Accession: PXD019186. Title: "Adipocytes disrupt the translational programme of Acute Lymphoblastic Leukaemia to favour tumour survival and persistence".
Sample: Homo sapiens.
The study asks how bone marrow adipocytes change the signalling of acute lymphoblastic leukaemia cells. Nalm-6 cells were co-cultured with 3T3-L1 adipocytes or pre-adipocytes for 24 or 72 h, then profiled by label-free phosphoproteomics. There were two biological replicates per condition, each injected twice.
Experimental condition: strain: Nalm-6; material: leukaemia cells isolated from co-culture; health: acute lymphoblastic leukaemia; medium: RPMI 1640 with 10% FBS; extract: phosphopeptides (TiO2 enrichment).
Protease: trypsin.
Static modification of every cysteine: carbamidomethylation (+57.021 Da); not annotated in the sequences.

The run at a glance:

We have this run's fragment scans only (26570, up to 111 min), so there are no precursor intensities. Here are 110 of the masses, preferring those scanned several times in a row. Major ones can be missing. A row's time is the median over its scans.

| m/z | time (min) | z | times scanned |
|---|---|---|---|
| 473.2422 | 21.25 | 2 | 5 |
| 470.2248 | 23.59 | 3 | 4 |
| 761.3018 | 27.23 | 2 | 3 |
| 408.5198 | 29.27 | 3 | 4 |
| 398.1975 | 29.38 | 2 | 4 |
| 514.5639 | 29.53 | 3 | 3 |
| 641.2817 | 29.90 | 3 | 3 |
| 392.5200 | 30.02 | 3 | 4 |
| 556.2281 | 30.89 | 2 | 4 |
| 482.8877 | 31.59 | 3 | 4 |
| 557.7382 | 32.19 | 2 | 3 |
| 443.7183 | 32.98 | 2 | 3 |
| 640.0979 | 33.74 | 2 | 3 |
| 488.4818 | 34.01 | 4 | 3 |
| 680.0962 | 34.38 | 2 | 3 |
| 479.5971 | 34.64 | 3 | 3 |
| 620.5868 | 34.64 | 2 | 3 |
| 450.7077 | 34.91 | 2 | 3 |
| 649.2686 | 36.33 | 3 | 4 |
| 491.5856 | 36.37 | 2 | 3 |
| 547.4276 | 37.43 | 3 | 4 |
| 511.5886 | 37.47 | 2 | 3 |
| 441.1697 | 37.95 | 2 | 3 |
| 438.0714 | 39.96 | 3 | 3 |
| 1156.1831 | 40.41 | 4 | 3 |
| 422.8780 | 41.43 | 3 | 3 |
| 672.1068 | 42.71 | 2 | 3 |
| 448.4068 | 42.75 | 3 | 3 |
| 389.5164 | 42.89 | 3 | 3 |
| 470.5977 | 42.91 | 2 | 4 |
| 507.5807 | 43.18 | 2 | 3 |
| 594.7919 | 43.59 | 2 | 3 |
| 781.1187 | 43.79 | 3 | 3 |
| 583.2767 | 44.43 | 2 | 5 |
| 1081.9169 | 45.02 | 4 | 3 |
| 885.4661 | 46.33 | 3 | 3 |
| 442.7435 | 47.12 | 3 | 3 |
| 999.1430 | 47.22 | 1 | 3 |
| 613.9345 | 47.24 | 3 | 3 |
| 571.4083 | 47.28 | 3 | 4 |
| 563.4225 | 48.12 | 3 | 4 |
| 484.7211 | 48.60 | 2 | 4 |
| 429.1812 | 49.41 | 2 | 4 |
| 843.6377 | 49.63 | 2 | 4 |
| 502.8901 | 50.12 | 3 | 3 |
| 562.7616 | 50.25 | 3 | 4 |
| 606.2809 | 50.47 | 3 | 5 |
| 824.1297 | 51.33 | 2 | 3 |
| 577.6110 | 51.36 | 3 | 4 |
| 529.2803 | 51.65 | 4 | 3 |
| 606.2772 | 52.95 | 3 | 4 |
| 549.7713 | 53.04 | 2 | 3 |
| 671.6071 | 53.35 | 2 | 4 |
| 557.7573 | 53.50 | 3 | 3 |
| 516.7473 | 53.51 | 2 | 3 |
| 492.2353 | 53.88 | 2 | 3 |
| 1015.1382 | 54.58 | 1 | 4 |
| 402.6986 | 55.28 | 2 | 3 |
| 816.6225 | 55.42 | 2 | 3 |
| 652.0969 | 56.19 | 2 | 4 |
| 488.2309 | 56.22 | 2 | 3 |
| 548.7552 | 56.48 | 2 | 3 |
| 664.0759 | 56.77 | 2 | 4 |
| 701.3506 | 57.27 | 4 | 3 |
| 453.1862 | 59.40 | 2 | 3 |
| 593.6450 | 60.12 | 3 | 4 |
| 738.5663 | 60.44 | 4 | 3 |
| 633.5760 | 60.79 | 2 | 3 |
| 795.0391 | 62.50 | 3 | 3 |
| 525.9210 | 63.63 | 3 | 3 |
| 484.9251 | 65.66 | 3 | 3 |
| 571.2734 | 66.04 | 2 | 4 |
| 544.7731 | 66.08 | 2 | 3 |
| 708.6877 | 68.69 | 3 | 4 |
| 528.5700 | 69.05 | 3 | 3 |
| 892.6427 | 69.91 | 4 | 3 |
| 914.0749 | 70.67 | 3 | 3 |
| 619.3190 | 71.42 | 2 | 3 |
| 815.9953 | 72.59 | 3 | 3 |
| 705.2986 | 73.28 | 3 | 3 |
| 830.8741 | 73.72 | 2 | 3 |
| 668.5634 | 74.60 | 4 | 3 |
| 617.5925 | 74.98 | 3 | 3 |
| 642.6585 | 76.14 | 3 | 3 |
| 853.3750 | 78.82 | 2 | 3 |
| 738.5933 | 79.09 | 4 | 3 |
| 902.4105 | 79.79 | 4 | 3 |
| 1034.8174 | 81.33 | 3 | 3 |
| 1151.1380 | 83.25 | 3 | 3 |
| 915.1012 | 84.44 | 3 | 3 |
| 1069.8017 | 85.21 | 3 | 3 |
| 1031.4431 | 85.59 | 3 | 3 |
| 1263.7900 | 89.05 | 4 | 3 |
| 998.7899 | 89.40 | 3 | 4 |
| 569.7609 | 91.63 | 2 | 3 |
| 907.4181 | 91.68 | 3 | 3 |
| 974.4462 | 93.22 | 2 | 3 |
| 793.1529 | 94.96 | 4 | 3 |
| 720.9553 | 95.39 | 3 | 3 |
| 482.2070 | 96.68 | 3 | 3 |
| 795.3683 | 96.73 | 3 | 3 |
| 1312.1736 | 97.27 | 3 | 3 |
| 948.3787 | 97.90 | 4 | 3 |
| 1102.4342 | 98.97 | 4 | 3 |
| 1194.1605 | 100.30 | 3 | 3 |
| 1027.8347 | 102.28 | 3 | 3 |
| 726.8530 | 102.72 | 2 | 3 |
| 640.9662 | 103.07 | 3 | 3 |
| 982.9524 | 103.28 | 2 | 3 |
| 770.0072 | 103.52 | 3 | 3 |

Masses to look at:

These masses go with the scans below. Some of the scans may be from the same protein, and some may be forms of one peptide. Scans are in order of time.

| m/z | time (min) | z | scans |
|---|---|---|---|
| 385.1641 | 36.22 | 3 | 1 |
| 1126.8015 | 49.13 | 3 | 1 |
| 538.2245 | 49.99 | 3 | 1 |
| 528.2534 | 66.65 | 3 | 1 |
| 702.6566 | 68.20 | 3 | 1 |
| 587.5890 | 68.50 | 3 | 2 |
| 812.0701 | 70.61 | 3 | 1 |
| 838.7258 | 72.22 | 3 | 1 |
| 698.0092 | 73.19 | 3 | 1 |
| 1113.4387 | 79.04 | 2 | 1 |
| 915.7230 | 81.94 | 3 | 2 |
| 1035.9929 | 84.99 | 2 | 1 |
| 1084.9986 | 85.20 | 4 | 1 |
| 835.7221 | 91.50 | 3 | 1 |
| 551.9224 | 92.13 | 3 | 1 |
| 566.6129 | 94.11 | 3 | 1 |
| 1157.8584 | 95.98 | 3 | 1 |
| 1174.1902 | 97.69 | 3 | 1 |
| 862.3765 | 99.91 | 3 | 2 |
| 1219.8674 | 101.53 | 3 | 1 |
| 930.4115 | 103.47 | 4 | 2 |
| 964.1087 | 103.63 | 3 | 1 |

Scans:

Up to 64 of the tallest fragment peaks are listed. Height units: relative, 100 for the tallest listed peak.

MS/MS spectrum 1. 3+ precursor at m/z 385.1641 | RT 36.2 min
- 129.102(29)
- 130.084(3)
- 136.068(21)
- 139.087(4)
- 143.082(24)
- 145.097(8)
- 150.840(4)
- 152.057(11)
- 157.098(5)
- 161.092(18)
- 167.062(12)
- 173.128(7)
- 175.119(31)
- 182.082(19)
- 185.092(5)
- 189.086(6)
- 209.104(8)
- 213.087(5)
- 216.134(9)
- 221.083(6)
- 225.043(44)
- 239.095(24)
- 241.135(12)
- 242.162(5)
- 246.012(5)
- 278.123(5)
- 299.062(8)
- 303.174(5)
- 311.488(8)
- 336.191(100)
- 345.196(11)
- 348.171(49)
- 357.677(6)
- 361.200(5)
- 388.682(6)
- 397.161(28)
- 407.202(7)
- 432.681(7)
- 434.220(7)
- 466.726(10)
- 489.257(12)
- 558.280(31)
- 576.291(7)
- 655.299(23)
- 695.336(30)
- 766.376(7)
Likeliest peptide: STTAHS[Phospho]WQR
Conf.: very strong
Protein: G patch domain-containing protein 8 (GPATCH8, Q9UKJ3)
Ion assignments: 175.119 is y1 | 303.174 is y2 | 489.257 is y3 | 397.161 is y5 2+ | 432.681 is y6 2+ | 189.086 is b2 | 558.280 is y4-H3PO4 | 695.336 is y5-H3PO4 | 348.171 is y5-H3PO4 2+ | 766.376 is y6-H3PO4 | 434.220 is y7-H3PO4 2+ | 161.092 is a2

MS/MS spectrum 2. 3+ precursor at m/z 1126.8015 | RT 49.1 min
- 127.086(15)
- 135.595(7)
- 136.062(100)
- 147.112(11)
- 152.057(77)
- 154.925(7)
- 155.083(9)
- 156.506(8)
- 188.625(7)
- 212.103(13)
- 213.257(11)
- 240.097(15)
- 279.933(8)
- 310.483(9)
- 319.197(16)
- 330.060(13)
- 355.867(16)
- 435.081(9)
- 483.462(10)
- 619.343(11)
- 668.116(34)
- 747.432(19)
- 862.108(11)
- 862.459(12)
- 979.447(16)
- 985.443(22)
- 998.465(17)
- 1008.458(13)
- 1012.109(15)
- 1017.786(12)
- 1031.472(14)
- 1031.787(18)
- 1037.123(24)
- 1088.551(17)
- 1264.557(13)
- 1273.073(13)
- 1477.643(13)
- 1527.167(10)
Likeliest peptide: ATGPPS[Phospho]QNSNIGTGRGSEGDCS[Phospho]PEDKNSVTAK
Conf.: very weak
Other possibilities: ATGPPSQNSNIGTGRGS[Phospho]EGDCS[Phospho]PEDKNSVTAK, very weak; ATGPPSQNS[Phospho]NIGTGRGSEGDCS[Phospho]PEDKNSVTAK, very weak; AT[Phospho]GPPSQNSNIGTGRGSEGDCS[Phospho]PEDKNSVTAK, very weak
These differ only in where the modification sits.
Protein: G patch domain-containing protein 8 (GPATCH8, Q9UKJ3), if the peptide is right
Ion assignments for the leading candidate: 147.112 is y1 | 319.197 is y3 | 619.343 is y6 | 747.432 is y7 | 862.459 is y8 | 1088.551 is y10 | 1477.643 is y28-H3PO4 2+ | 155.083 is b2-H2O | 212.103 is b3-H2O

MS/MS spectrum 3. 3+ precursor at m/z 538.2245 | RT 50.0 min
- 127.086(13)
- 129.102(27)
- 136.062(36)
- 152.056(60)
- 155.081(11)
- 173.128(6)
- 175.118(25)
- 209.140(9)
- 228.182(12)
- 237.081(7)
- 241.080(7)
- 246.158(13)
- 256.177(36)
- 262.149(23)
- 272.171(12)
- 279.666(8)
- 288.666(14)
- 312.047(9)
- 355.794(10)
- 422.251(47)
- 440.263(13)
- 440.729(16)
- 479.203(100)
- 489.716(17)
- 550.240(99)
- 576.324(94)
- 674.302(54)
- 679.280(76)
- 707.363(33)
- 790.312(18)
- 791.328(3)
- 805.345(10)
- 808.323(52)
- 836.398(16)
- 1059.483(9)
Likeliest peptide: RVPS[Phospho]PGMEEAGCSR
Conf.: very strong
Protein: BRCA1-A complex subunit RAP80 (UIMC1, Q96RL1)
Ion assignments: 175.118 is y1 | 262.149 is y2 | 479.203 is y4 | 550.240 is y5 | 679.280 is y6 | 808.323 is y7 | 256.177 is b2 | 674.302 is b6 | 805.345 is b7 | 790.312 is y7-H2O | 422.251 is b4-H3PO4 | 576.324 is b6-H3PO4 | 288.666 is b6-H3PO4 2+ | 707.363 is b7-H3PO4 | 836.398 is b8-H3PO4 | 228.182 is a2 | 127.086 is int. PG-CO | 155.081 is int. PG

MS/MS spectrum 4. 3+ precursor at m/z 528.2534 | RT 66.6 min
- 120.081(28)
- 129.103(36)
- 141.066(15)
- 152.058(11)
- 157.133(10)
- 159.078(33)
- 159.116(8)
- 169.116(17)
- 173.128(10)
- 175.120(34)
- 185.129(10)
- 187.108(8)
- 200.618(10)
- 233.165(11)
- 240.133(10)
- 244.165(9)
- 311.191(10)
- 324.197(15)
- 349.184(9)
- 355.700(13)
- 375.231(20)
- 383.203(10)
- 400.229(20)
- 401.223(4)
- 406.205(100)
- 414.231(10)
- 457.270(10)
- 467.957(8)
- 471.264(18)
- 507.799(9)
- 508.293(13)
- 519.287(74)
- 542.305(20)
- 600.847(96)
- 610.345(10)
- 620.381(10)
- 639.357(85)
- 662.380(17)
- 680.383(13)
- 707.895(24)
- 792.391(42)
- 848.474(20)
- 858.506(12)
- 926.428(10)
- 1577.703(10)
Likeliest peptide: LAQTT[Phospho]PVDSALGSSR
Conf.: strong
Other possibilities: LAQT[Phospho]TPVDSALGSSR, very weak
These differ only in where the modification sits.
Protein: DNA-binding protein RFX7 (RFX7, Q2KHR2)
Ion assignments for the leading candidate: 175.120 is y1 | 349.184 is y3 | 406.205 is y4 | 519.287 is y5 | 792.391 is y8 | 185.129 is b2 | 414.231 is b4 | 157.133 is a2

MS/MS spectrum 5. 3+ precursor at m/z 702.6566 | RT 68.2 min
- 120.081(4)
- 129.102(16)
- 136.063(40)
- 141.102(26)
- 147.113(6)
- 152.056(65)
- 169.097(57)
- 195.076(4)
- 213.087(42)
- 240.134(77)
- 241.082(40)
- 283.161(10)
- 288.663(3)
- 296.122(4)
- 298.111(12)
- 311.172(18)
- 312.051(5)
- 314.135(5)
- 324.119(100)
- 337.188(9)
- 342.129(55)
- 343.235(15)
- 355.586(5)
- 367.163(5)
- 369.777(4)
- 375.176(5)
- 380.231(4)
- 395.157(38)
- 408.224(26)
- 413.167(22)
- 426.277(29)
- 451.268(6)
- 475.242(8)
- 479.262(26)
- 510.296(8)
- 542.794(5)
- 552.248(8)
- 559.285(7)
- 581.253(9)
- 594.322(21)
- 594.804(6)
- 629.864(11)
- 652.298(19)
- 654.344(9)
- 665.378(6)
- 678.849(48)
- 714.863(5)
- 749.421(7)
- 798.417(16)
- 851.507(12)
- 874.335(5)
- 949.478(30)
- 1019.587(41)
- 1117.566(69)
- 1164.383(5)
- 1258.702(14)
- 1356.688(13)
Likeliest peptide: [Acetyl]-S[Phospho]ETAPAAPAAPAPAEKT[Phospho]PVK
Conf.: moderate
Other possibilities: [Acetyl]-SET[Phospho]APAAPAAPAPAEKT[Phospho]PVK, very weak
These differ only in where the modification sits.
Protein: Histone H1.4 (H1-4, P10412)
Ion assignments for the leading candidate: 147.113 is y1 | 343.235 is y3 | 949.478 is y8 | 475.242 is y8 2+ | 1117.566 is y10 | 559.285 is y10 2+ | 594.804 is y11 2+ | 1356.688 is y13 | 678.849 is y13 2+ | 798.417 is y16 2+ | 129.102 is y1-H2O | 426.277 is y4-H3PO4 | 851.507 is y8-H3PO4 | 1019.587 is y10-H3PO4 | 510.296 is y10-H3PO4 2+ | 1258.702 is y13-H3PO4 | 629.864 is y13-H3PO4 2+ | 665.378 is y14-H3PO4 2+ | 749.421 is y16-H3PO4 2+ | 241.082 is b2-H3PO4 | 342.129 is b3-H3PO4 | 413.167 is b4-H3PO4 | 581.253 is b6-H3PO4 | 652.298 is b7-H3PO4 | 141.102 is int. AP-CO | 169.097 is int. AP | 240.134 is int. APA | 311.172 is int. APAA | 337.188 is int. PAAP | 408.224 is int. PAAPA | 479.262 is int. PAAPAA | 594.322 is int. PAPAEK

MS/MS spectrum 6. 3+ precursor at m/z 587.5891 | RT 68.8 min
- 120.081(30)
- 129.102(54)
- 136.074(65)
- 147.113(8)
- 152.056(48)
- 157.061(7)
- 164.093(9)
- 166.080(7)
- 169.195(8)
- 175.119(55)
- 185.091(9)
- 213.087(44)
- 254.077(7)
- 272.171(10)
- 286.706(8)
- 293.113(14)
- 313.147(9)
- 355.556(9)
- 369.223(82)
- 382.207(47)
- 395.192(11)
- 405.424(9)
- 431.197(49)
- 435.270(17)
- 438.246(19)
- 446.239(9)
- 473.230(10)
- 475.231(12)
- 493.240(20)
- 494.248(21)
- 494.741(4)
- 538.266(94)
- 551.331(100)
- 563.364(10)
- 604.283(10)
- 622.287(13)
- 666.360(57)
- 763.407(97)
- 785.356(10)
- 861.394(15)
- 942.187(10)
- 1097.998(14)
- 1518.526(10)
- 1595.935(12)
Likeliest peptide: NSKYEYDPDIS[Phospho]PPR
Conf.: very strong
Protein: BUD13 homolog (BUD13, Q9BRD0)
Ion assignments: 175.119 is y1 | 272.171 is y2 | 369.223 is y3 | 861.394 is y7 | 431.197 is y7 2+ | 493.240 is b4 | 622.287 is b5 | 785.356 is b6 | 438.246 is y4-H3PO4 | 551.331 is y5-H3PO4 | 666.360 is y6-H3PO4 | 763.407 is y7-H3PO4 | 382.207 is y7-H3PO4 2+ | 313.147 is b3-NH3 | 475.231 is b4-H2O | 185.091 is int. DP-CO | 213.087 is int. DP | 293.113 is int. YE | 136.074 is Y immonium

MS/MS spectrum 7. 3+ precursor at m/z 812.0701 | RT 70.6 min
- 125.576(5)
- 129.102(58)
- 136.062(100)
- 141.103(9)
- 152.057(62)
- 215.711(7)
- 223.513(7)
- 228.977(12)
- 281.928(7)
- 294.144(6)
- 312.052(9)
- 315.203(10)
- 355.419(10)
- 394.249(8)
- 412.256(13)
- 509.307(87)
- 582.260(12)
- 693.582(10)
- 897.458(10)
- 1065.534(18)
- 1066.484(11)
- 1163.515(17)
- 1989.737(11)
Likeliest peptide: LKSPVLSNTTTEPASTMS[Phospho]PPPAK
Conf.: moderate
Other possibilities: LKSPVLSNTTTEPAS[Phospho]TMSPPPAK, very weak; LKSPVLSNTTTEPAST[Phospho]MSPPPAK, very weak
These differ only in where the modification sits.
Protein: Ubiquitin carboxyl-terminal hydrolase 36 (USP36, Q9P275)
Ion assignments for the leading candidate: 315.203 is y3 | 412.256 is y4 | 509.307 is y5 | 1163.515 is y11 | 582.260 is y11 2+ | 129.102 is y1-H2O | 897.458 is y9-H3PO4 | 1065.534 is y11-H3PO4

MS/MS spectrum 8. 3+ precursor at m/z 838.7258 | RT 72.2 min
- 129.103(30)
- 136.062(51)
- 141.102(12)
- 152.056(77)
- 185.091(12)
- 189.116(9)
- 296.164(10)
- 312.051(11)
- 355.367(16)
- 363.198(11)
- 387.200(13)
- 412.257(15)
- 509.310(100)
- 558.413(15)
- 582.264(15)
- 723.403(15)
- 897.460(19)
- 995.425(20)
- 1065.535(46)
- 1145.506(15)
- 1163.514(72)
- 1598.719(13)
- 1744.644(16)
Likeliest peptide: LKS[Phospho]PVLSNTTTEPASTMS[Phospho]PPPAK
Conf.: very weak
Other possibilities: LKSPVLS[Phospho]NTTTEPASTMS[Phospho]PPPAK, very weak
These differ only in where the modification sits.
Protein: Ubiquitin carboxyl-terminal hydrolase 36 (USP36, Q9P275), if the peptide is right
Ion assignments for the leading candidate: 412.257 is y4 | 509.310 is y5 | 995.425 is y9 | 1163.514 is y11 | 582.264 is y11 2+ | 129.103 is y1-H2O | 897.460 is y9-H3PO4 | 1065.535 is y11-H3PO4 | 1145.506 is y11-H2O

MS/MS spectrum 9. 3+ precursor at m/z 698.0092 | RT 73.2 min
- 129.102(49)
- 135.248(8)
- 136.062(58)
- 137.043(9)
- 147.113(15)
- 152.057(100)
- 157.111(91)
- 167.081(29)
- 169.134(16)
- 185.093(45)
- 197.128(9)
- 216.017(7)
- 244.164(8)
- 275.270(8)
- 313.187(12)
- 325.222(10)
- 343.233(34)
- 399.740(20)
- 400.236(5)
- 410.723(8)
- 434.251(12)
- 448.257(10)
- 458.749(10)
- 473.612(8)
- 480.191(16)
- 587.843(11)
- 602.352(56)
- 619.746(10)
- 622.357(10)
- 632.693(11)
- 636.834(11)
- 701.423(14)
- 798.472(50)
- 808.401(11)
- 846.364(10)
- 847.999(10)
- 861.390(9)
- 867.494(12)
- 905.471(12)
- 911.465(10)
Likeliest peptide: SPSGPVKS[Phospho]PPLS[Phospho]PVGTTPVK
Conf.: moderate
Other possibilities: SPS[Phospho]GPVKSPPLS[Phospho]PVGTTPVK, very weak; S[Phospho]PSGPVKSPPLS[Phospho]PVGTTPVK, very weak
These differ only in where the modification sits.
Protein: Ashwin (C2orf49, Q9BVC5)
Ion assignments for the leading candidate: 147.113 is y1 | 343.233 is y3 | 602.352 is y6 | 701.423 is y7 | 798.472 is y8 | 399.740 is y8 2+ | 636.834 is y12 2+ | 185.093 is b2 | 129.102 is y1-H2O | 325.222 is y3-H2O | 867.494 is y9-H3PO4 | 434.251 is y9-H3PO4 2+ | 587.843 is y12-H3PO4 2+ | 905.471 is y18-H3PO4 2+ | 167.081 is b2-H2O | 458.749 is b10-H3PO4 2+

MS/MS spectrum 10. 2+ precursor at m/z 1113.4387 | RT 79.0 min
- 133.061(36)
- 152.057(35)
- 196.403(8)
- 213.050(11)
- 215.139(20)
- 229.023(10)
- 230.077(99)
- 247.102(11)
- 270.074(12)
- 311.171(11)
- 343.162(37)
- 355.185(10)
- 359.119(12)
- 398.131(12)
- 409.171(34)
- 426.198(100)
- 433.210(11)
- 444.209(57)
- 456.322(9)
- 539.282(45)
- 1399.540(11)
Likeliest peptide: unidentified

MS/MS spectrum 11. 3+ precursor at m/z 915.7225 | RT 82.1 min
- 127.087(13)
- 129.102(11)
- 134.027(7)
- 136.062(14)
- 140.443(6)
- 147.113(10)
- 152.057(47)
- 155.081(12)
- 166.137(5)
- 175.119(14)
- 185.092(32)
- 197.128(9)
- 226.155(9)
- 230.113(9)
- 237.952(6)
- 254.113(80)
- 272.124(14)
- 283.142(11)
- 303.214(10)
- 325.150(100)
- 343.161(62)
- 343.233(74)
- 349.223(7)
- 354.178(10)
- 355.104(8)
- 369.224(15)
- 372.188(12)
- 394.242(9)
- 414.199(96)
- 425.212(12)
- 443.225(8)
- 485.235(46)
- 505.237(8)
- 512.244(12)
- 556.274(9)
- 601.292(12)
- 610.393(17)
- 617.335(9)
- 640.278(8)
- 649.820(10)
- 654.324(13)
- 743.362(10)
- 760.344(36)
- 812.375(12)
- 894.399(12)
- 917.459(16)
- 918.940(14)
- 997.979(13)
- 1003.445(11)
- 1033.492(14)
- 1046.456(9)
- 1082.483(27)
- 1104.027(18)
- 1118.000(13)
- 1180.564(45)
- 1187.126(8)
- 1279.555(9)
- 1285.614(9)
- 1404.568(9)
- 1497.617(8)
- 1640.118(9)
Likeliest peptide: [Acetyl]-AASAAAASAAAASAASGS[Phospho]PGPGEGS[Phospho]AGGEKR
Conf.: moderate
Other possibilities: [Acetyl]-AASAAAASAAAASAAS[Phospho]GSPGPGEGS[Phospho]AGGEKR, very weak; [Acetyl]-AASAAAASAAAAS[Phospho]AASGSPGPGEGS[Phospho]AGGEKR, very weak; [Acetyl]-AASAAAAS[Phospho]AAAASAASGSPGPGEGS[Phospho]AGGEKR, very weak
These differ only in where the modification sits.
Protein: Transcription intermediary factor 1-beta (TRIM28, Q13263)
Ion assignments for the leading candidate: 175.119 is y1 | 303.214 is y2 | 617.335 is y6 | 185.092 is b2 | 272.124 is b3 | 343.161 is b4 | 414.199 is b5 | 485.235 is b6 | 556.274 is b7 | 1180.564 is y13-H3PO4 | 1046.456 is y24-H3PO4 2+ | 254.113 is b3-H2O | 325.150 is b4-H2O | 127.087 is int. PG-CO | 155.081 is int. PG | 230.113 is int. ASA | 372.188 is int. GGEK

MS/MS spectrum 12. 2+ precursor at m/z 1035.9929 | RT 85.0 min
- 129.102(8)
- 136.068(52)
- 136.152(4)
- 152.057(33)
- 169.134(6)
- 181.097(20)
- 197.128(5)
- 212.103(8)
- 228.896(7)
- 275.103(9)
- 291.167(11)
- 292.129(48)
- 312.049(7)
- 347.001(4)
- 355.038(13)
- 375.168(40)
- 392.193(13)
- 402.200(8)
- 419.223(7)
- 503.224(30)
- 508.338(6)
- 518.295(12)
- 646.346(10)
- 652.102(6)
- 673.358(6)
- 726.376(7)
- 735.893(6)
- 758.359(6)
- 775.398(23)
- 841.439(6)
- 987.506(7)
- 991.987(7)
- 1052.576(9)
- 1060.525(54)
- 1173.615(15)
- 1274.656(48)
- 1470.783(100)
Likeliest peptide: YQT[Phospho]QPVTLGEVEQVQSGK
Conf.: very strong
Protein: Isoform 2 of Supervillin (SVIL, O95425-2) (or a close relative)
Ion assignments: 291.167 is y3 | 419.223 is y4 | 518.295 is y5 | 646.346 is y6 | 775.398 is y7 | 1060.525 is y10 | 1173.615 is y11 | 1274.656 is y12 | 1470.783 is y14 | 735.893 is y14 2+ | 292.129 is b2 | 129.102 is y1-H2O | 402.200 is y4-NH3 | 758.359 is y7-NH3 | 841.439 is y16-H3PO4 2+ | 275.103 is b2-NH3 | 375.168 is b3-H3PO4 | 503.224 is b4-H3PO4 | 169.134 is int. PV-CO | 197.128 is int. PV

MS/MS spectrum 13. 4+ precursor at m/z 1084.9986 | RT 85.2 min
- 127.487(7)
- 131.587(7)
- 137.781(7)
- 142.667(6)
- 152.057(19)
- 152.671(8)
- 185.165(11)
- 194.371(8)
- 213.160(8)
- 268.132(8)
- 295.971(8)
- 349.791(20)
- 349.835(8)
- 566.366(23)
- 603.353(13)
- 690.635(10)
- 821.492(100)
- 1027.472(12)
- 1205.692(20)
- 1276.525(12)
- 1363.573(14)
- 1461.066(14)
Likeliest peptide: VLPS[Phospho]ISLS[Phospho]PGPQPPKS[Phospho]PGPHSEEEDEAEPSTVPGTPPPKK
Conf.: very weak
Other possibilities: VLPSIS[Phospho]LS[Phospho]PGPQPPKS[Phospho]PGPHSEEEDEAEPSTVPGTPPPKK, very weak; VLPSISLS[Phospho]PGPQPPKS[Phospho]PGPHS[Phospho]EEEDEAEPSTVPGTPPPKK, very weak
These differ only in where the modification sits.
Protein: Cell cycle checkpoint control protein RAD9A (RAD9A, Q99638), if the peptide is right
Ion assignments for the leading candidate: 566.366 is y5 | 821.492 is y8 | 1205.692 is y12 | 603.353 is y12 2+ | 213.160 is b2 | 185.165 is a2

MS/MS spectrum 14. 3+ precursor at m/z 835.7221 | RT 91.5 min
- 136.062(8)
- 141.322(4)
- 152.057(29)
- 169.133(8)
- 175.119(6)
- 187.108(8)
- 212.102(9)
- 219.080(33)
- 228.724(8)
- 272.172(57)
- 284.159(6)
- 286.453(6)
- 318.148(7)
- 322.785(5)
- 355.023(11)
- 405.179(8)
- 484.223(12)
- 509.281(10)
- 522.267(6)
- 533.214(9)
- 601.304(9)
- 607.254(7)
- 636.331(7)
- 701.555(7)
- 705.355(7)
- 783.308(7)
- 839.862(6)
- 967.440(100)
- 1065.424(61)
Likeliest peptide: SMVSPVPSPTGTISVPNSCPAS[Phospho]PR
Conf.: strong
Protein: Forkhead box protein K1 (FOXK1, P85037)
Ion assignments: 175.119 is y1 | 272.172 is y2 | 607.254 is y5 | 1065.424 is y9 | 533.214 is y9 2+ | 219.080 is b2 | 318.148 is b3 | 405.179 is b4 | 601.304 is b6 | 509.281 is y5-H3PO4 | 967.440 is y9-H3PO4 | 484.223 is b5-H2O | 187.108 is int. VS | 212.102 is int. PN | 284.159 is int. VSP

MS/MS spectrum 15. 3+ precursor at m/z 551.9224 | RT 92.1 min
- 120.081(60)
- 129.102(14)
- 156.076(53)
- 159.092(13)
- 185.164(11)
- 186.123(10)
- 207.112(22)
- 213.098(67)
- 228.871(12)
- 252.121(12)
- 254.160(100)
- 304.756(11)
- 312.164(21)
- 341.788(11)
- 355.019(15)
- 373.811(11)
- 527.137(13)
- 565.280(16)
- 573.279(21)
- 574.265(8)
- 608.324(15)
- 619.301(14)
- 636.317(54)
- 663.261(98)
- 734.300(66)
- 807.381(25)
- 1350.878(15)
Likeliest peptide: RPS[Phospho]QNAISFFNVGH
Conf.: very strong
Protein: Oxysterol-binding protein-related protein 11 (OSBPL11, Q9BXB4)
Ion assignments: 156.076 is y1 | 213.098 is y2 | 312.164 is y3 | 573.279 is y5 | 807.381 is y7 | 254.160 is b2 | 663.261 is b5 | 734.300 is b6 | 565.280 is b5-H3PO4 | 636.317 is b6-H3PO4 | 120.081 is F immonium

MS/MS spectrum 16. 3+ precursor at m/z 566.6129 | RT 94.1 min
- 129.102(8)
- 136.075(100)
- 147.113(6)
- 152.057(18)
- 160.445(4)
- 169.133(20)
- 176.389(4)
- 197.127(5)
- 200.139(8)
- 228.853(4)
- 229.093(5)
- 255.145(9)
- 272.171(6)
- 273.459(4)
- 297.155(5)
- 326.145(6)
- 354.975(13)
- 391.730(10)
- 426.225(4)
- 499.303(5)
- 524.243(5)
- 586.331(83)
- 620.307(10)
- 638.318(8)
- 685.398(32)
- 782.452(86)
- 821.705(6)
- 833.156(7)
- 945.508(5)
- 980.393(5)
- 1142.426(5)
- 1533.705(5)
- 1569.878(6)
Likeliest peptide: NLS[Phospho]GSTLYPVSNIPR
Conf.: weak
Other possibilities: NLSGST[Phospho]LYPVSNIPR, very weak; NLSGS[Phospho]TLYPVSNIPR, very weak
These differ only in where the modification sits.
Protein: DNA-binding protein RFX7 (RFX7, Q2KHR2)
Ion assignments for the leading candidate: 272.171 is y2 | 499.303 is y4 | 586.331 is y5 | 685.398 is y6 | 782.452 is y7 | 391.730 is y7 2+ | 945.508 is y8 | 255.145 is y2-NH3 | 297.155 is b3-H3PO4 | 200.139 is a2 | 169.133 is int. PV-CO | 197.127 is int. PV | 136.075 is Y immonium

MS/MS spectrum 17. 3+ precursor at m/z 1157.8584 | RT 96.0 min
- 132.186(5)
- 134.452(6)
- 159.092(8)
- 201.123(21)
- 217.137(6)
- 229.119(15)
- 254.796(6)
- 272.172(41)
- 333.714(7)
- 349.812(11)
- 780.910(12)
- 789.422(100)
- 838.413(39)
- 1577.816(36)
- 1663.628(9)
Likeliest peptide: EVDDILGEGSDDSDSEKRRPEEQEEEPQPR at M+1
Conf.: weak
Protein: RNA polymerase II subunit A C-terminal domain phosphatase (CTDP1, Q9Y5B0), if the peptide is right
Ion assignments: 272.172 is y2 | 229.119 is b2 | 1663.628 is b16 | 201.123 is a2

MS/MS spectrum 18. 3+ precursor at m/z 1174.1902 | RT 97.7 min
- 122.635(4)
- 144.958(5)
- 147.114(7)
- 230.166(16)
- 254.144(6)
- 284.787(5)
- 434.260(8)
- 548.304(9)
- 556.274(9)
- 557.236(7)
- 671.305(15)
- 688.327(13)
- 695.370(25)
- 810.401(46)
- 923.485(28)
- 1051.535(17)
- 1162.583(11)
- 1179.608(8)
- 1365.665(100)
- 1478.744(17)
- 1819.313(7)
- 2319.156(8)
Likeliest peptide: SNSTGQINFS[Phospho]PGDNQAQSEIGEQQLDFNSTVK
Conf.: moderate
Other possibilities: SNSTGQINFSPGDNQAQS[Phospho]EIGEQQLDFNSTVK, very weak
These differ only in where the modification sits.
Protein: DNA-binding protein RFX7 (RFX7, Q2KHR2)
Ion assignments for the leading candidate: 147.114 is y1 | 434.260 is y4 | 548.304 is y5 | 695.370 is y6 | 810.401 is y7 | 923.485 is y8 | 1051.535 is y9 | 1179.608 is y10 | 1365.665 is y12 | 1478.744 is y13 | 688.327 is b7 | 1162.583 is y10-NH3 | 557.236 is b6-H2O | 671.305 is b7-NH3

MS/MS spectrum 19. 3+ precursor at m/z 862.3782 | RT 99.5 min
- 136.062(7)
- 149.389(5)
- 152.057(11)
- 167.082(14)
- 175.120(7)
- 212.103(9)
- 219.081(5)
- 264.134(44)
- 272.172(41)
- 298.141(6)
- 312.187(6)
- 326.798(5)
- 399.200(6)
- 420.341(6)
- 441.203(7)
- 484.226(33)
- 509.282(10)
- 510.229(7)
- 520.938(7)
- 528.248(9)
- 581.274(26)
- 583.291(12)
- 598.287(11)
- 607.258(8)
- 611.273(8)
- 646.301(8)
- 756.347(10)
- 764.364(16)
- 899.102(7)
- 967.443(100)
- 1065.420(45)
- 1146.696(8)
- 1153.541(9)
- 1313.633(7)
Relative to scan 14, the neutral mass is about 79.97 Da heavier. Shared peaks include that scan's b2, y1, y2, y5 and y9.
Likeliest peptide: SMVS[Phospho]PVPSPTGTISVPNSCPAS[Phospho]PR
Conf.: weak
Other possibilities: SMVSPVPS[Phospho]PTGTISVPNSCPAS[Phospho]PR, very weak
These differ only in where the modification sits.
Protein: Forkhead box protein K1 (FOXK1, P85037), if the peptide is right
Ion assignments for the leading candidate: 175.120 is y1 | 272.172 is y2 | 607.258 is y5 | 1065.420 is y9 | 219.081 is b2 | 509.282 is y5-H3PO4 | 756.347 is y7-H3PO4 | 967.443 is y9-H3PO4 | 1153.541 is y11-H3PO4 | 484.226 is b5-H3PO4 | 583.291 is b6-H3PO4 | 212.103 is int. PN

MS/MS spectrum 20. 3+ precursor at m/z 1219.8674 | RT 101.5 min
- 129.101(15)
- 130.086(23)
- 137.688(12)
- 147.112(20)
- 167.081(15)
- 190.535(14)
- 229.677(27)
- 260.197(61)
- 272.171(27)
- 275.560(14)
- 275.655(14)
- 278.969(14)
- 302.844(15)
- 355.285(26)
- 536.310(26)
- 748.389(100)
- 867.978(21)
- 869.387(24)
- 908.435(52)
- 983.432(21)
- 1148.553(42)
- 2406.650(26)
Likeliest peptide: no confident match

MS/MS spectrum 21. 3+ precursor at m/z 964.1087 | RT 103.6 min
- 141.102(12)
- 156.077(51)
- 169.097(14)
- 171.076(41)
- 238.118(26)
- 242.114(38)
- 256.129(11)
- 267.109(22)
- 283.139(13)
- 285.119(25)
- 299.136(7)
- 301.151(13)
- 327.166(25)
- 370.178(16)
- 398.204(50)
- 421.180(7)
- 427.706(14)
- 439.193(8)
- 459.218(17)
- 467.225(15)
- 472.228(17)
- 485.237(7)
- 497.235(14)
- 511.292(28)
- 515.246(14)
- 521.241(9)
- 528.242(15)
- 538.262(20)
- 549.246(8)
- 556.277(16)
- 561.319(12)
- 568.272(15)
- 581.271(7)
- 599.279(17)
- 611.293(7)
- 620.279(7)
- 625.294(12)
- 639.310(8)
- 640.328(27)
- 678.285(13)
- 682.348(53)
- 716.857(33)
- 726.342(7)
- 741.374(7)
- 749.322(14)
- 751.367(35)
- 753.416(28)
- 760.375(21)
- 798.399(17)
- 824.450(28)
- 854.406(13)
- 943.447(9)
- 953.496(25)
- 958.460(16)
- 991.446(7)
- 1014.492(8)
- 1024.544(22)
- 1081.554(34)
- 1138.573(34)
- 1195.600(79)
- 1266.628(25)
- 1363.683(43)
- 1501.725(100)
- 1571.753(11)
Likeliest peptide: STAPSAAASASASAAASS[Phospho]PAGGGAEALELLEH
Conf.: strong
Protein: Transcription intermediary factor 1-beta (TRIM28, Q13263)
Ion assignments: 156.077 is y1 | 285.119 is y2 | 398.204 is y3 | 511.292 is y4 | 640.328 is y5 | 753.416 is y6 | 824.450 is y7 | 953.496 is y8 | 1081.554 is y10 | 1138.573 is y11 | 1195.600 is y12 | 1266.628 is y13 | 1363.683 is y14 | 682.348 is y14 2+ | 515.246 is b6 | 267.109 is y2-H2O | 716.857 is y15-H3PO4 2+ | 760.375 is y16-H3PO4 2+ | 171.076 is b2-H2O | 242.114 is b3-H2O | 497.235 is b6-H2O | 568.272 is b7-H2O | 639.310 is b8-H2O | 726.342 is b9-H2O | 141.102 is int. AP-CO | 169.097 is int. AP | 238.118 is int. APS-H2O | 256.129 is int. APS | 283.139 is int. PAGG | 301.151 is int. SAAA | 327.166 is int. APSA | 485.237 is int. PSAAAS

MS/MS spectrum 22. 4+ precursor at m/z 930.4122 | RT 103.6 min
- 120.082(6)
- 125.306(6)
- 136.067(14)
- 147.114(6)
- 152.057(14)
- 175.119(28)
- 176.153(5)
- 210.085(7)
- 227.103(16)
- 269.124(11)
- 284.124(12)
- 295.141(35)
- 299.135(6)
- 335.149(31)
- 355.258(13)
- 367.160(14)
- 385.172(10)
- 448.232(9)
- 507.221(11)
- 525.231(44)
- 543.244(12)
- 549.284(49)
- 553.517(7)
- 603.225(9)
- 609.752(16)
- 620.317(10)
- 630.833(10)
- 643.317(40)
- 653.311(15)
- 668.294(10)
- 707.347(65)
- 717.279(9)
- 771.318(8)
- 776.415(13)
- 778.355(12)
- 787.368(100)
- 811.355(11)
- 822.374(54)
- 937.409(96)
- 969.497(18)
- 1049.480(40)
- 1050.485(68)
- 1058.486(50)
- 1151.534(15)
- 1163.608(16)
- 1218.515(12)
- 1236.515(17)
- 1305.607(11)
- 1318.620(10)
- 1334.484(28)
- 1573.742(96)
Likeliest peptide: LAS[Phospho]PS[Phospho]GSTSSGLEVVAPEGTSAPGGGPGTLDDSATICR
Conf.: very weak
Other possibilities: LAS[Phospho]PSGS[Phospho]TSSGLEVVAPEGTSAPGGGPGTLDDSATICR, very weak; LAS[Phospho]PSGSTS[Phospho]SGLEVVAPEGTSAPGGGPGTLDDSATICR, very weak; LAS[Phospho]PSGSTSS[Phospho]GLEVVAPEGTSAPGGGPGTLDDSATICR, very weak
These differ only in where the modification sits.
Protein: Transcription intermediary factor 1-beta (TRIM28, Q13263), if the peptide is right
Ion assignments for the leading candidate: 175.119 is y1 | 335.149 is y2 | 448.232 is y3 | 549.284 is y4 | 620.317 is y5 | 707.347 is y6 | 822.374 is y7 | 937.409 is y8 | 1050.485 is y9 | 1151.534 is y10 | 1305.607 is y12 | 653.311 is y12 2+ | 1573.742 is y16 | 787.368 is y16 2+ | 1058.486 is y22 2+ | 1334.484 is b13 | 778.355 is y16-H2O 2+ | 1049.480 is y22-H2O 2+ | 1236.515 is b13-H3PO4 | 227.103 is int. PE | 269.124 is int. PGGG | 284.124 is int. PEG | 385.172 is int. PEGT | 543.244 is int. PEGTSA

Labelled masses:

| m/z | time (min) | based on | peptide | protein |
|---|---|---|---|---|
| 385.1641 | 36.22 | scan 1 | STTAHS[Phospho]WQR | GPATCH8 |
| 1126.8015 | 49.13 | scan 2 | ATGPPS[Phospho]QNSNIGTGRGSEGDCS[Phospho]PEDKNSVTAK (only a guess) | GPATCH8, if the peptide is right |
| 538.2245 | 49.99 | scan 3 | RVPS[Phospho]PGMEEAGCSR | UIMC1 |
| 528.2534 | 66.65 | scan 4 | LAQTT[Phospho]PVDSALGSSR (site uncertain) | RFX7 |
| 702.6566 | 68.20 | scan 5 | [Acetyl]-S[Phospho]ETAPAAPAAPAPAEKT[Phospho]PVK (site uncertain) | H1-4 |
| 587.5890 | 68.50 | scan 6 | NSKYEYDPDIS[Phospho]PPR | BUD13 |
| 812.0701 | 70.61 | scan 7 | LKSPVLSNTTTEPASTMS[Phospho]PPPAK (site uncertain) | USP36 |
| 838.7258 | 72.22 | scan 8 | LKS[Phospho]PVLSNTTTEPASTMS[Phospho]PPPAK (only a guess) | USP36, if the peptide is right |
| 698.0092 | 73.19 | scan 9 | SPSGPVKS[Phospho]PPLS[Phospho]PVGTTPVK (site uncertain) | C2orf49 |
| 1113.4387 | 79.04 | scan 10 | unassigned | - |
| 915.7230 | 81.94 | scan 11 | [Acetyl]-AASAAAASAAAASAASGS[Phospho]PGPGEGS[Phospho]AGGEKR (site uncertain) | TRIM28 |
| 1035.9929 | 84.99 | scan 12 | YQT[Phospho]QPVTLGEVEQVQSGK | SVIL (or a close relative) |
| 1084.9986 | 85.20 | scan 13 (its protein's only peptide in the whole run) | VLPS[Phospho]ISLS[Phospho]PGPQPPKS[Phospho]PGPHSEEEDEAEPSTVPGTPPPKK (only a guess) | RAD9A, if the peptide is right (rests on one peptide) |
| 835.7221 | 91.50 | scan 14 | SMVSPVPSPTGTISVPNSCPAS[Phospho]PR | FOXK1 |
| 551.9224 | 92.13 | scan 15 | RPS[Phospho]QNAISFFNVGH | OSBPL11 |
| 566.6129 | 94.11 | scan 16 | NLS[Phospho]GSTLYPVSNIPR (site uncertain) | RFX7 |
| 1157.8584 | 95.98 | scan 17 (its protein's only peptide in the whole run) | EVDDILGEGSDDSDSEKRRPEEQEEEPQPR at M+1 (uncertain) | CTDP1, if the peptide is right (rests on one peptide) |
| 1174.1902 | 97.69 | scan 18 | SNSTGQINFS[Phospho]PGDNQAQSEIGEQQLDFNSTVK (site uncertain) | RFX7 |
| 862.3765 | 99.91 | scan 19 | SMVS[Phospho]PVPSPTGTISVPNSCPAS[Phospho]PR (uncertain) | FOXK1, if the peptide is right |
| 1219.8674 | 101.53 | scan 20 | unassigned | - |
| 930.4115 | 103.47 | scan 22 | LAS[Phospho]PS[Phospho]GSTSSGLEVVAPEGTSAPGGGPGTLDDSATICR (only a guess) | TRIM28, if the peptide is right |
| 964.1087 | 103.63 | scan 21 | STAPSAAASASASAAASS[Phospho]PAGGGAEALELLEH | TRIM28 |

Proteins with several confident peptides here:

- Scans 4, 16 and 18: 3 peptides of DNA-binding protein RFX7 (RFX7, Q2KHR2). These scans cover residues 984-998, 1176-1190 and 1320-1351 of its 1460 residues.
- Scans 11 and 21: 2 peptides of Transcription intermediary factor 1-beta (TRIM28, Q13263). These scans cover residues 2-64 of its 835 residues. Scan 22 may belong here too.